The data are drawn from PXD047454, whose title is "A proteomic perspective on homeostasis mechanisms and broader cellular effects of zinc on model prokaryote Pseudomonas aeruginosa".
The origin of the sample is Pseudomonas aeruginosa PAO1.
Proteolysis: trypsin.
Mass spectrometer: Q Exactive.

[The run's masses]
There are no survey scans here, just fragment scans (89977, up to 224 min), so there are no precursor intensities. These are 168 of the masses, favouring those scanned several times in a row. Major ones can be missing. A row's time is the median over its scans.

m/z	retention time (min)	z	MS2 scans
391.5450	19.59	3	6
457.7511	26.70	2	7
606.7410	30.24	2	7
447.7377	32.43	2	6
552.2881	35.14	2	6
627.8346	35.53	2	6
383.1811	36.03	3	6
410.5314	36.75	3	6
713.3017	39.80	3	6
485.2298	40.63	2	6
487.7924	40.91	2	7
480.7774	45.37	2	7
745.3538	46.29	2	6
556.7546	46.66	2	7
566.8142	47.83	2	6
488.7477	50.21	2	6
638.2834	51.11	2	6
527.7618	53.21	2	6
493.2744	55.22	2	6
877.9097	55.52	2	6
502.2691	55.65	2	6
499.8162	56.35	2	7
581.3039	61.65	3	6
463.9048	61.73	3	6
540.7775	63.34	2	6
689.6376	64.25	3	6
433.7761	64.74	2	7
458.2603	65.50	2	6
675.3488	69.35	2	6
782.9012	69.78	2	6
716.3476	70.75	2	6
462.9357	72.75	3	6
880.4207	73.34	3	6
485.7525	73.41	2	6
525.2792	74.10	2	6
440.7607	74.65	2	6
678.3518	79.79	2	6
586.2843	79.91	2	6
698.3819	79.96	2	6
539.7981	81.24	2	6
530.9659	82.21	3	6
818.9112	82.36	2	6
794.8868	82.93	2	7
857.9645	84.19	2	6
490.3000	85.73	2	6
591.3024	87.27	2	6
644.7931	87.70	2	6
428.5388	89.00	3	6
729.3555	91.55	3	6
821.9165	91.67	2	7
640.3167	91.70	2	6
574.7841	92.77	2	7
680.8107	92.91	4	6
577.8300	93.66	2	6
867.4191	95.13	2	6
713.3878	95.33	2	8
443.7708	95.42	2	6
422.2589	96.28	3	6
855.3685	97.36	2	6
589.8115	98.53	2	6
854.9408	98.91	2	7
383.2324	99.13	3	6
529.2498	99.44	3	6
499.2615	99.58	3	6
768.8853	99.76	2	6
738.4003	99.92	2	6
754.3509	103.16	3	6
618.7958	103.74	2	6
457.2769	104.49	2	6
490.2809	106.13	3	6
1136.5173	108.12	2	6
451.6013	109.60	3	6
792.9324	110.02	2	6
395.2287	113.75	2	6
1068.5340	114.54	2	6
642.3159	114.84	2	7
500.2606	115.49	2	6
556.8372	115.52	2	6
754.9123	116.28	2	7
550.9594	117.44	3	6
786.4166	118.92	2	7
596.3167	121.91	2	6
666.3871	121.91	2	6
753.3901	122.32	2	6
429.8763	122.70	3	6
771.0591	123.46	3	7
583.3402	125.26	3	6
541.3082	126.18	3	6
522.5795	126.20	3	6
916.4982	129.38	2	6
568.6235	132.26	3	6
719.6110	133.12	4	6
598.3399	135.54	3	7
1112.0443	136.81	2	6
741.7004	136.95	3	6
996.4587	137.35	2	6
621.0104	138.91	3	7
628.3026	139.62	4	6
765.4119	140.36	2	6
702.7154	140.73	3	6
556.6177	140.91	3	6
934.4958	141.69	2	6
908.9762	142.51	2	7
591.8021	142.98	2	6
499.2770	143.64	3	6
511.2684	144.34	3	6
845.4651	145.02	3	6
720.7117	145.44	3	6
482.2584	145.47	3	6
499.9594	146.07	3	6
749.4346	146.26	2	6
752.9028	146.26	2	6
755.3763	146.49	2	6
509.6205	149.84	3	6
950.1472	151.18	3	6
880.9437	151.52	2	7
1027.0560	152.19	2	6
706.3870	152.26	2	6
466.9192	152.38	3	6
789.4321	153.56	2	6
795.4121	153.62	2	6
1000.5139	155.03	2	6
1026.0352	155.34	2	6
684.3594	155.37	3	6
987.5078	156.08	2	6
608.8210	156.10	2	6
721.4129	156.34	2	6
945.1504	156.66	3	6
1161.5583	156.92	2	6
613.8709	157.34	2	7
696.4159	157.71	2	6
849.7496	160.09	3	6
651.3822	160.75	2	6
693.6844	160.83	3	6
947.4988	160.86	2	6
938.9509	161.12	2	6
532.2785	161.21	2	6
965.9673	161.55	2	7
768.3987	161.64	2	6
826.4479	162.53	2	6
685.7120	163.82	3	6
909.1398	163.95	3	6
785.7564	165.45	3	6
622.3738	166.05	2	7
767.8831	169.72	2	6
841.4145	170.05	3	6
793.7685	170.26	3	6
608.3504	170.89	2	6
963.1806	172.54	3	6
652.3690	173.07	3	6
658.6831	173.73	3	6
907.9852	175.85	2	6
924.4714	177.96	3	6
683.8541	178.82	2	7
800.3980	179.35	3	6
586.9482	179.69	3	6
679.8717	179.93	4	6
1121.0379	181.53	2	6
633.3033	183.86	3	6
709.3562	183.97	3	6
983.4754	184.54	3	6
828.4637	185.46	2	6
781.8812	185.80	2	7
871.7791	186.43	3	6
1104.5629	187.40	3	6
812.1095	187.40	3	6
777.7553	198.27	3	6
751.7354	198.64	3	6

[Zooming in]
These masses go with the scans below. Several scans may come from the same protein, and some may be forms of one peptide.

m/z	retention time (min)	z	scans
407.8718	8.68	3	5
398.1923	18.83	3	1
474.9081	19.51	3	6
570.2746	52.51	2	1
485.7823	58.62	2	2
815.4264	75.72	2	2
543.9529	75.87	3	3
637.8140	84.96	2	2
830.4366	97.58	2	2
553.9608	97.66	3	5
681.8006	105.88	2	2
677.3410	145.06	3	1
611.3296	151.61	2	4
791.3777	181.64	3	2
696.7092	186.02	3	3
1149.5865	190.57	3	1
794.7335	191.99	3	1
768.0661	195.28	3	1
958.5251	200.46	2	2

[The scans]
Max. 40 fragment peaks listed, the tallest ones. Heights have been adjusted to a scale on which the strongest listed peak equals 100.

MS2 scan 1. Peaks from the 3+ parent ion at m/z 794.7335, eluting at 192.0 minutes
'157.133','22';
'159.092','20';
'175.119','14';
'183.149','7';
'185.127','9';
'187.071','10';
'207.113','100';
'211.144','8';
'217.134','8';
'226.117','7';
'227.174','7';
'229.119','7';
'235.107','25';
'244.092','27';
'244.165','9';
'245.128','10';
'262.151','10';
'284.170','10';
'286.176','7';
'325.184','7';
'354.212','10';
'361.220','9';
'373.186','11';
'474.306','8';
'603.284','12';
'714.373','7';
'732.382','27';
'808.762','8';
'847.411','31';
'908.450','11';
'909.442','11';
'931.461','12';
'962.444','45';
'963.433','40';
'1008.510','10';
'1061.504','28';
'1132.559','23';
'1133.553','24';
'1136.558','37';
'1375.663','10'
Matched peaks: {"y1 +R": 175.119, "y2 +S": 262.151, "y3 +V": 361.220, "y4 +I": 474.306, "y6 +EE": 732.382, "y7 +D": 847.411, "y8 +D": 962.444, "y9 +V": 1061.504, "y10 +A": 1132.559, "b2 +DA": 187.071, "b3 +G": 244.092, "b9": 908.450, "b11 +VE": 1136.558, "y2-NH3": 245.128, "y6-H2O": 714.373, "IA-CO internal": 157.133, "IA internal": 185.127, "ID internal": 229.119, "y10 iso1": 1133.553}
Proposed peptide: DAGVTIDHVVEIAVDDEEIVSR at M+1 (prob. 0.99)
Protein: Adenylate kinase (adk, Q9HXV4)

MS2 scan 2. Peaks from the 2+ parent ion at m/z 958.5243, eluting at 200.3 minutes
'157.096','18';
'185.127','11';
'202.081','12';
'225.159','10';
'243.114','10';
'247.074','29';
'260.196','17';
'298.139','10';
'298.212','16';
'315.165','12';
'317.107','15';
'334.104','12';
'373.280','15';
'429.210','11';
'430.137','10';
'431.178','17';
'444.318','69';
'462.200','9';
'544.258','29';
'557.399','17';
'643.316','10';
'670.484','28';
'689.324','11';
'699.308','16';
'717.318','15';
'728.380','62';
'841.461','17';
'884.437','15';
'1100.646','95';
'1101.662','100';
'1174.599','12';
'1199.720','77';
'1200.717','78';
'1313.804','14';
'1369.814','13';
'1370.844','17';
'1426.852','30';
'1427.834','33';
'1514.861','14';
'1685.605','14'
Matched peaks: {"y2 +IK": 260.196, "y3 +L": 373.280, "y4 +A": 444.318, "y5 +I": 557.399, "y6 +I": 670.484, "y10": 1100.646, "y11 +V": 1199.720, "y13 +GL": 1369.814, "y14 +G": 1426.852, "b2 +GV": 157.096, "b8": 717.318, "b8-H2O": 699.308, "a8": 689.324, "IA internal": 185.127, "SGG internal": 202.081, "MD internal": 247.074, "IIA internal": 298.212, "SGGL internal": 315.165, "DSGG internal": 317.107, "MDS internal": 334.104, "SDDI internal": 431.178, "y11 iso1": 1200.717}
Proposed peptide: GVMDSGGLVSDDIIIALIK (prob. 0.99)
Protein: Adenylate kinase (adk, Q9HXV4)

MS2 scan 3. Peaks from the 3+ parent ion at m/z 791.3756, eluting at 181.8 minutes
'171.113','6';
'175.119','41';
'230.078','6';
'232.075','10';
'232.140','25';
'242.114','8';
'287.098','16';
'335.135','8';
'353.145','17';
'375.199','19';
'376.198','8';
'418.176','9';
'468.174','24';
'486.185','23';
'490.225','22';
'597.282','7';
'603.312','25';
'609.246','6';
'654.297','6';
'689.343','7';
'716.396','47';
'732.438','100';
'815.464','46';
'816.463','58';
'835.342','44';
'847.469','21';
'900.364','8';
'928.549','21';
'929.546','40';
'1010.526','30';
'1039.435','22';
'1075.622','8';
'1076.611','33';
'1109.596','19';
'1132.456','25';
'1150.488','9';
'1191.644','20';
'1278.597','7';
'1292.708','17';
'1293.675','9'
Matched peaks: none
Proposed peptide: unknown
Some peaks fit a peptide that may have been co-isolated: EGTTDFLVLLDAER, 2+, precursor 789.90. Ions: y1 175.119, y3 375.199, y4 490.225, y5 603.312, y6 716.396, y7 815.464, y8 928.549, y9 1075.622

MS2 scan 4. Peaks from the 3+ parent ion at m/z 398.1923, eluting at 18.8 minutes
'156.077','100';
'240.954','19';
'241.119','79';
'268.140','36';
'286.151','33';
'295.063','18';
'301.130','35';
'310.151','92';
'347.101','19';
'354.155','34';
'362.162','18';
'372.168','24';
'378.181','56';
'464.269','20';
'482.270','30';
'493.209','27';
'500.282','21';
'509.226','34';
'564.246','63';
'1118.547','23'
Matched peaks: {"y3 +C[Carbamidomethyl]AK": 378.181, "y4 +D": 493.209, "y5 +A": 564.246, "b2 +ER": 286.151, "b4 +IT": 500.282, "b2-H2O": 268.140, "b4-H2O": 482.270, "ADC[Carbamidomethyl] internal": 347.101}
Proposed peptide: ERITEADC[Carbamidomethyl]AK (prob. 0.99)
Protein: Adenylate kinase (adk, Q9HXV4)

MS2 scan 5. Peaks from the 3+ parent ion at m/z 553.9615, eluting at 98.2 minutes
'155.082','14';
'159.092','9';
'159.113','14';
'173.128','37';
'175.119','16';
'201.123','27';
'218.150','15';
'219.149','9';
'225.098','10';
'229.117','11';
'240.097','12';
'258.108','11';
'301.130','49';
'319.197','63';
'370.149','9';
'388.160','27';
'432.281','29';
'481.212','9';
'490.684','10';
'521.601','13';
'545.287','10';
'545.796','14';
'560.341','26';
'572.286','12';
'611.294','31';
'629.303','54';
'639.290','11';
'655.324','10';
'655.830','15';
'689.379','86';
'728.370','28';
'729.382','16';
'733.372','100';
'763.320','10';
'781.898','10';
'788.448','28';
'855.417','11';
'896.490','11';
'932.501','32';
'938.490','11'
Matched peaks: {"y2 +AK": 218.150, "y3 +T": 319.197, "y4 +I": 432.281, "y5 +Q": 560.341, "y6 +E": 689.379, "y7 +V": 788.448, "y9 +GS": 932.501, "b2 +YH": 301.130, "b3 +S": 388.160, "b5 +IA": 572.286, "b6 +G": 629.303, "b7 +V": 728.370, "y2-NH3": 201.123, "b3-H2O": 370.149, "b6-H2O": 611.294, "HS internal": 225.098, "VE internal": 229.117, "EQ-H2O internal": 240.097, "EQ internal": 258.108}
Proposed peptide: YHSIAGVGSVEQITAK (prob. 0.99)
Protein: Adenylate kinase (adk, Q9HXV4)

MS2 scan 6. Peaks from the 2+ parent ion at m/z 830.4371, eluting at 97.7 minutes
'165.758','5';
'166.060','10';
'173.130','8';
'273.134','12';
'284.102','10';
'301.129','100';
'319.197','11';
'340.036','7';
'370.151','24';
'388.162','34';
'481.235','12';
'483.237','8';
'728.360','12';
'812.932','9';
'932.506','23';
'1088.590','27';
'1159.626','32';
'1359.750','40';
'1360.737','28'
The same neutral mass as scan 5, in a different charge state. Recurring here: that scan's b2, b3, b7, y3 and y9.
Matched peaks: {"y3 +TAK": 319.197, "y9": 932.506, "y11 +GV": 1088.590, "y12 +A": 1159.626, "y14 +SI": 1359.750, "b2 +YH": 301.129, "b3 +S": 388.162, "b7": 728.360, "b3-H2O": 370.151, "b4-H2O": 483.237, "a2": 273.134}
Proposed peptide: YHSIAGVGSVEQITAK (prob. 0.90)
Protein: Adenylate kinase (adk, Q9HXV4)

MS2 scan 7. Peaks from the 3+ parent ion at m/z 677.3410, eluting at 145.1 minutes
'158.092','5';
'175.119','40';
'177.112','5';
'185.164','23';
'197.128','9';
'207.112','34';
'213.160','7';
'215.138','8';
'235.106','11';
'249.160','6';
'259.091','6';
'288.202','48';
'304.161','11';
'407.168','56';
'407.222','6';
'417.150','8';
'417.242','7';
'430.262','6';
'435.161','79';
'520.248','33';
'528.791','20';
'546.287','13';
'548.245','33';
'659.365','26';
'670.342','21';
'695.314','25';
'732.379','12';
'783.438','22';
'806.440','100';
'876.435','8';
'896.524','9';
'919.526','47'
Matched peaks: none
Proposed peptide: none found

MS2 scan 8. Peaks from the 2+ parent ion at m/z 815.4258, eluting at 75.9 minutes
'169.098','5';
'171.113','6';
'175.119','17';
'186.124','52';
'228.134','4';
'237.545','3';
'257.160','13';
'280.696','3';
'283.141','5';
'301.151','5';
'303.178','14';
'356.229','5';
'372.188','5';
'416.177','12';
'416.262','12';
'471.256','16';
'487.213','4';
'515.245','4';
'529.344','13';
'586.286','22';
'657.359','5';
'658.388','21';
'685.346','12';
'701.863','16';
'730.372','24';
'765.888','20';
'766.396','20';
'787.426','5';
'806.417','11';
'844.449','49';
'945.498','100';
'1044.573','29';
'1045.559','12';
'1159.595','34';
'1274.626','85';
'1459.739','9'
Matched peaks: {"y1 +R": 175.119, "y2 +Q": 303.178, "y3 +I": 416.262, "y4 +L": 529.344, "y5 +E": 658.388, "y6 +E": 787.426, "y7 +G": 844.449, "y8 +T": 945.498, "y9 +V": 1044.573, "y10 +D": 1159.595, "y11 +D": 1274.626, "y12²⁺ +K": 701.863, "y13 +G": 1459.739, "y13²⁺": 730.372, "y14²⁺ +A": 765.888, "b2 +VA": 171.113, "b3 +G": 228.134, "b4 +K": 356.229, "b5 +D": 471.256, "b6 +D": 586.286, "b7 +V": 685.346, "a7": 657.359, "precursor-H2O²⁺": 806.417, "GK internal": 186.124, "AGK internal": 257.160, "GKD internal": 301.151, "AGKD internal": 372.188, "GKDD internal": 416.177, "y14²⁺ iso1": 766.396}
Proposed peptide: VAGKDDVTGEELIQR (prob. 0.99)
Protein: Adenylate kinase (adk, Q9HXV4)

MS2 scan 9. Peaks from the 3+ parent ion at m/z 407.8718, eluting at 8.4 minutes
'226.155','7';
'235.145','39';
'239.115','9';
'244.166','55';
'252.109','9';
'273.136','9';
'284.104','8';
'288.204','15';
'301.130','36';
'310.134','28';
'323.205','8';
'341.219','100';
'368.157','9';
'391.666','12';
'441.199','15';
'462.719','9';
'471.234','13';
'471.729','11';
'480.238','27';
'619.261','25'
Matched peaks: {"y2 +PK": 244.166, "y3 +P": 341.219, "y8²⁺": 480.238, "b7²⁺": 441.199, "y2-H2O": 226.155, "y3-H2O": 323.205, "y8-H2O²⁺": 471.234, "y8-NH3²⁺": 471.729, "a2": 235.145, "HT internal": 239.115, "HN internal": 252.109, "YH-CO internal": 273.136, "YH internal": 301.130, "HTE internal": 368.157}
Proposed peptide: VYHTEHNPPK (prob. 0.90)
Protein: Adenylate kinase (adk, Q9HXV4)

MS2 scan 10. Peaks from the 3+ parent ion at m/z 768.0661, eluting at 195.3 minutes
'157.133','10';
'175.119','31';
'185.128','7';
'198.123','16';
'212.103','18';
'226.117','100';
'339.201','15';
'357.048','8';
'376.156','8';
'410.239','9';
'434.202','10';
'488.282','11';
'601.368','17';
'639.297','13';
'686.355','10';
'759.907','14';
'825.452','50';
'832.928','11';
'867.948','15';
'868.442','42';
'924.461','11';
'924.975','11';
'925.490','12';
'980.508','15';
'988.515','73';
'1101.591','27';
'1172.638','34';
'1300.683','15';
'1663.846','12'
Matched peaks: {"y1 +R": 175.119, "y4 +LAE": 488.282, "y5 +L": 601.368, "y7 +SH": 825.452, "y8 +Y": 988.515, "y9 +I": 1101.591, "y10 +A": 1172.638, "y11 +Q": 1300.683, "y14 +ESF": 1663.846, "y15²⁺ +A": 867.948, "b3-H2O": 212.103, "IA-CO internal": 157.133, "IA internal": 185.128, "PQ-CO internal": 198.123, "PQ internal": 226.117, "PQI internal": 339.201, "APQI internal": 410.239, "SFQA internal": 434.202}
Proposed peptide: GTAPQIAESFQAIYSHLLAER (prob. 0.99)
Protein: Transcriptional regulator BrlR (brlR, Q9HUT5)

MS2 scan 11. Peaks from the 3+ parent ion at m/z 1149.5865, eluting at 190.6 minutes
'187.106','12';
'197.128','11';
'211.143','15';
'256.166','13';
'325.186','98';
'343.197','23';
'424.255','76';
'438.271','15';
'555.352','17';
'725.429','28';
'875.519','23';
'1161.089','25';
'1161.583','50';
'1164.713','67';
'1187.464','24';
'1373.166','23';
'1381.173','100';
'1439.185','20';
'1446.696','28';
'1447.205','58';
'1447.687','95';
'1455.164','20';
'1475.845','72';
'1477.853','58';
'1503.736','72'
Matched peaks: none
Proposed peptide: no confident match

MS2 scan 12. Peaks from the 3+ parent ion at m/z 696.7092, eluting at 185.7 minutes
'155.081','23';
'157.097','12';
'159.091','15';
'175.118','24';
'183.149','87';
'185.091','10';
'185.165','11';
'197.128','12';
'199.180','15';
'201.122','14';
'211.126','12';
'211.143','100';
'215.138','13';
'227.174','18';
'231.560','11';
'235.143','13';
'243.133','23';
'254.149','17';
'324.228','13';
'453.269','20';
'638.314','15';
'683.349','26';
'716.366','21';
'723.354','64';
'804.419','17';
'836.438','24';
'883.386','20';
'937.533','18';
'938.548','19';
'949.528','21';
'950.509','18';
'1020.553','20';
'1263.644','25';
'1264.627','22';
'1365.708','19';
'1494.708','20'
Matched peaks: {"y1 +R": 175.118, "y5": 723.354, "y6 +I": 836.438, "y7 +L": 949.528, "y8 +A": 1020.553, "y11 +GGE": 1263.644, "b2-H2O": 155.081, "b3-H2O": 254.149, "PLL internal": 324.228, "PLLE internal": 453.269}
Proposed peptide: ATVPLLETGGEALITHFYR (prob. 0.90)
Protein: Flavohemoprotein (hmp, Q9I0H4)

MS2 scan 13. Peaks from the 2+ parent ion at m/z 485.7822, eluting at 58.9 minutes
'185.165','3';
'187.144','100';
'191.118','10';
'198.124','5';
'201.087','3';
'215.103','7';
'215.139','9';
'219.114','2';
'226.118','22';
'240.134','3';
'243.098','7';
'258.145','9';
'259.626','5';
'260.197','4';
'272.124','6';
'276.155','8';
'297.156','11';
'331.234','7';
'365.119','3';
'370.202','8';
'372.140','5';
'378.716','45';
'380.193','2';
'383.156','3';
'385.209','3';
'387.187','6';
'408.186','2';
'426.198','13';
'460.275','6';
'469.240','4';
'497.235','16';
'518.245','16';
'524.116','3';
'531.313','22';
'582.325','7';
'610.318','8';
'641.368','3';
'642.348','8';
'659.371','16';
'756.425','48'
Matched peaks: {"y2 +LK": 260.197, "y3 +A": 331.234, "y4 +E": 460.275, "y5 +A": 531.313, "y6 +Q": 659.371, "y7 +P": 756.425, "y7²⁺": 378.716, "b2 +TI": 215.139, "y6-NH3": 642.348, "y7-NH3²⁺": 370.202, "a2": 187.144, "PQ-CO internal": 198.124, "AE internal": 201.087, "PQ internal": 226.118, "AEA internal": 272.124, "PQA internal": 297.156, "AEAL internal": 385.209, "PQAE internal": 426.198, "PQAEA internal": 497.235, "PQAEAL internal": 610.318}
Proposed peptide: TIPQAEALK (prob. 0.99)
Protein: Adenylate kinase (adk, Q9HXV4)

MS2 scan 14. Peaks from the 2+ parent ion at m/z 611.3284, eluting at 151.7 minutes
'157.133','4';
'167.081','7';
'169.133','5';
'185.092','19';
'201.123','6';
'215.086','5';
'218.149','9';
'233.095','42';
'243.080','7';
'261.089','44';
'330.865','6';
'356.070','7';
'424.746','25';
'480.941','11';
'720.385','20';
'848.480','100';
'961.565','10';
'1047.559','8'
Matched peaks: none
Proposed peptide: no reliable match

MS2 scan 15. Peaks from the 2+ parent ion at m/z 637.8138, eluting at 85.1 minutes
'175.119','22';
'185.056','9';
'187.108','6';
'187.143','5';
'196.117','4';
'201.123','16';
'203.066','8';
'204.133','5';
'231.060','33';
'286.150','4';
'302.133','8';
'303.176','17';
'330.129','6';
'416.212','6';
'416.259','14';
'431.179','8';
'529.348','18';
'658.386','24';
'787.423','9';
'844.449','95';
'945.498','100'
Against scan 8, the neutral mass is about 355.22 Da lighter. The peaks in common include that scan's y1, y2, y3, y4, y5, y6, y7 and y8. Moved by the same mass: scan 8's b6 to 231.060 (b2 here), b7 to 330.129 (b3 here).
Matched peaks: {"y1 +R": 175.119, "y2 +Q": 303.176, "y3 +I": 416.259, "y4 +L": 529.348, "y5 +E": 658.386, "y6 +E": 787.423, "y7 +G": 844.449, "y8 +T": 945.498, "b2 +DD": 231.060, "b3 +V": 330.129, "b4 +T": 431.179, "y2-NH3": 286.150, "a2": 203.066, "a3": 302.133, "VT internal": 201.123}
Proposed peptide: DDVTGEELIQR (prob. 0.99)
Protein: Adenylate kinase (adk, Q9HXV4)

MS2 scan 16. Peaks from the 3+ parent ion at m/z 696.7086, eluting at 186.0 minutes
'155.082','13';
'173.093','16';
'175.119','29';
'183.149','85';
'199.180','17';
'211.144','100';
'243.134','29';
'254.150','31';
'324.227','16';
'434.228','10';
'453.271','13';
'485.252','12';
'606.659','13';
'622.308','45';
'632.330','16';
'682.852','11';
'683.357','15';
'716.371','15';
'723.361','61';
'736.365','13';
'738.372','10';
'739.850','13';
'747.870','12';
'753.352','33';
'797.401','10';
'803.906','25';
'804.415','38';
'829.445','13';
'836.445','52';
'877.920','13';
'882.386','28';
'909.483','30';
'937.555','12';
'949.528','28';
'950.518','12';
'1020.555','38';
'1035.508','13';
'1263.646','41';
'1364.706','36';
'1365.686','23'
The same precursor as scan 12 and at about the same time. Shared peaks include scan 12's y1, y5, y6, y7, y8 and y11.
Matched peaks: {"y1 +R": 175.119, "y3 +FY": 485.252, "y3²⁺": 243.134, "y4 +H": 622.308, "y5 +T": 723.361, "y6 +I": 836.445, "y7 +L": 949.528, "y8 +A": 1020.555, "y11 +GGE": 1263.646, "y11²⁺": 632.330, "y12 +T": 1364.706, "y12²⁺": 682.852, "y14²⁺ +LE": 803.906, "b2 +AT": 173.093, "y13-H2O²⁺": 738.372, "b2-H2O": 155.082, "b3-H2O": 254.150, "PL-CO internal": 183.149, "PL internal": 211.144, "PLL internal": 324.227, "PLLE internal": 453.271, "y12²⁺ iso1": 683.357}
Proposed peptide: ATVPLLETGGEALITHFYR (prob. 0.99)
Protein: Flavohemoprotein (hmp, Q9I0H4)

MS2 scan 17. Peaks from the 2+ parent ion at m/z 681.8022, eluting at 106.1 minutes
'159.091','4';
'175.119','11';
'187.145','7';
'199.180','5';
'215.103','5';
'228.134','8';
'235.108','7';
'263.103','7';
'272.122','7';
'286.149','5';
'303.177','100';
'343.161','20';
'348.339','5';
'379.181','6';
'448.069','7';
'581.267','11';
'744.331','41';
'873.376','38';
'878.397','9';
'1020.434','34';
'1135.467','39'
Matched peaks: {"y1 +R": 175.119, "y2 +Q": 303.177, "y4 +YD": 581.267, "y5 +Y": 744.331, "y6 +E": 873.376, "y7 +F": 1020.434, "y8 +D": 1135.467, "b3 +AGV": 228.134, "b4 +D": 343.161, "y2-NH3": 286.149, "VD internal": 215.103, "DF-CO internal": 235.108, "DF internal": 263.103, "GVD internal": 272.122}
Proposed peptide: AGVDFEYYDQR (prob. 0.99)
Protein: Transcriptional regulator BrlR (brlR, Q9HUT5)

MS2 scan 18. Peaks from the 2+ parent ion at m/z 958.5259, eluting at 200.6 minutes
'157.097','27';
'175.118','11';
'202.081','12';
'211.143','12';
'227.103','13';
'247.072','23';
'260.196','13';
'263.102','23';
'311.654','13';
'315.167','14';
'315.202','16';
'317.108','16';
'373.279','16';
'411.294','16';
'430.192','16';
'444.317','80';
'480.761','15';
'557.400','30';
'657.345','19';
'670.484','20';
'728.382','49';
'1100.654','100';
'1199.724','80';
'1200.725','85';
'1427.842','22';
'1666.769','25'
Same precursor as scan 2 and at about the same time. The peaks in common include that scan's b2, y2, y3, y4, y5, y6, y10 and y11.
Matched peaks: {"y2 +IK": 260.196, "y3 +L": 373.279, "y4 +A": 444.317, "y5 +I": 557.400, "y6 +I": 670.484, "y10": 1100.654, "y11 +V": 1199.724, "b2 +GV": 157.097, "SGG internal": 202.081, "MD internal": 247.072, "SGGL internal": 315.167, "DSGG internal": 317.108, "IIIA internal": 411.294, "y11 iso1": 1200.725}
Proposed peptide: GVMDSGGLVSDDIIIALIK (prob. 0.90)
Protein: Adenylate kinase (adk, Q9HXV4)

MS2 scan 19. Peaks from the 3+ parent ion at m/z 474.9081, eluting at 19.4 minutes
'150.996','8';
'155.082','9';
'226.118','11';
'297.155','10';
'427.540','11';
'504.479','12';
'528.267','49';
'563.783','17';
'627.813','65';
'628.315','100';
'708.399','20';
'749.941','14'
Matched peaks: {"y10²⁺": 528.267, "y11²⁺ +A": 563.783, "y13²⁺ +GA": 627.813, "b3 +APG": 226.118, "b4 +A": 297.155, "PG internal": 155.082}
Proposed peptide: APGAAPARPEESGGR (prob. 0.90)
Protein: Surfactin synthase subunit 1 (srfAA_1, A0A5E5QUA9)

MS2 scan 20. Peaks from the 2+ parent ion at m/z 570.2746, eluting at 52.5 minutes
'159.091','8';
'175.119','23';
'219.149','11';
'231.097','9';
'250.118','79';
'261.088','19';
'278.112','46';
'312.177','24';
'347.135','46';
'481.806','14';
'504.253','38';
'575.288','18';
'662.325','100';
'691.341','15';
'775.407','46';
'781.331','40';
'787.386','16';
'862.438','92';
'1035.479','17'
Matched peaks: {"y1 +R": 175.119, "y5": 504.253, "y6 +A": 575.288, "y7 +S": 662.325, "y8 +L": 775.407, "y9 +S": 862.438, "b2 +NY": 278.112, "b2-NH3": 261.088, "b3-H2O": 347.135, "a2": 250.118}
Proposed peptide: NYSLSAASNGR (prob. 0.99)
Protein: Flavohemoprotein (hmp, Q9I0H4)

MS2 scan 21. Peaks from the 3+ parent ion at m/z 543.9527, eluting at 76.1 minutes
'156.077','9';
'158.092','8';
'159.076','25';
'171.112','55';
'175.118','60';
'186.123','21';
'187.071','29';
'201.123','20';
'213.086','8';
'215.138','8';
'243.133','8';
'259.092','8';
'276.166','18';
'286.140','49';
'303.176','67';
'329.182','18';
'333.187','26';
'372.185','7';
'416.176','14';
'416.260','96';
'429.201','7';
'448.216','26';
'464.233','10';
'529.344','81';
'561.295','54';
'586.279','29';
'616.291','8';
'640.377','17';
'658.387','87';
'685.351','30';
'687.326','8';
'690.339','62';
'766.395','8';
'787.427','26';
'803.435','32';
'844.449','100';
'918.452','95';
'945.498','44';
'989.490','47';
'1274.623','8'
Same neutral mass as scan 8, in a different charge state and at about the same time. The peaks in common include scan 8's y2, y3, y4, y5, y6, y7, y8 and y11.
Matched peaks: {"y1 +R": 175.118, "y2 +Q": 303.176, "y3 +I": 416.260, "y4 +L": 529.344, "y5 +E": 658.387, "y6 +E": 787.427, "y7 +G": 844.449, "y8 +T": 945.498, "y11 +DDV": 1274.623, "b2 +VA": 171.112, "b6": 586.279, "b7 +V": 685.351, "y1-NH3": 158.092, "y5-H2O": 640.377, "TG internal": 159.076, "GK internal": 186.123, "GE internal": 187.071, "VT internal": 201.123, "EL-CO internal": 215.138, "EL internal": 243.133, "EE internal": 259.092, "AGKD internal": 372.185, "GKDD internal": 416.176}
Proposed peptide: VAGKDDVTGEELIQR (prob. 0.99)
Protein: Adenylate kinase (adk, Q9HXV4)

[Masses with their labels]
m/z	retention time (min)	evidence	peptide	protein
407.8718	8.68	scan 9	VYHTEHNPPK	adk
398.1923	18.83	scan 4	ERITEADC[Carbamidomethyl]AK	adk
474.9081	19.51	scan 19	APGAAPARPEESGGR	Surfactin synthase subunit 1 (A0A5E5QUA9)
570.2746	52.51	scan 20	NYSLSAASNGR	hmp
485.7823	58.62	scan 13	TIPQAEALK	adk
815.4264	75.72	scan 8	VAGKDDVTGEELIQR	adk
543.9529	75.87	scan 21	VAGKDDVTGEELIQR	adk
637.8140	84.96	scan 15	DDVTGEELIQR	adk
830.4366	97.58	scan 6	YHSIAGVGSVEQITAK	adk
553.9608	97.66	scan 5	YHSIAGVGSVEQITAK	adk
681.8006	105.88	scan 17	AGVDFEYYDQR	brlR
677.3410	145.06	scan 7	unknown	-
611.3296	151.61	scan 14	unknown	-
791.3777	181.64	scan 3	unknown	-
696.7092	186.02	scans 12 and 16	ATVPLLETGGEALITHFYR	hmp
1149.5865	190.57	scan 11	unknown	-
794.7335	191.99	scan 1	DAGVTIDHVVEIAVDDEEIVSR at M+1	adk
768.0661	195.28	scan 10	GTAPQIAESFQAIYSHLLAER	brlR
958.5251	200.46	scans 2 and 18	GVMDSGGLVSDDIIIALIK	adk

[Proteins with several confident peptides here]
- Scans 1, 2, 4, 5, 6, 8, 9, 13, 15, 18 and 21: 8 peptides of Adenylate kinase (adk, Q9HXV4). These scans cover residues 51-79, 89-119, 132-156 and 194-209 of its 215 residues.
- Scans 10 and 17: 2 peptides of Transcriptional regulator BrlR (brlR, Q9HUT5). These scans cover residues 216-236 and 242-252 of its 270 residues.
- Scans 12, 16 and 20: 2 peptides of Flavohemoprotein (hmp, Q9I0H4). These scans cover residues 12-30 and 206-216 of its 393 residues.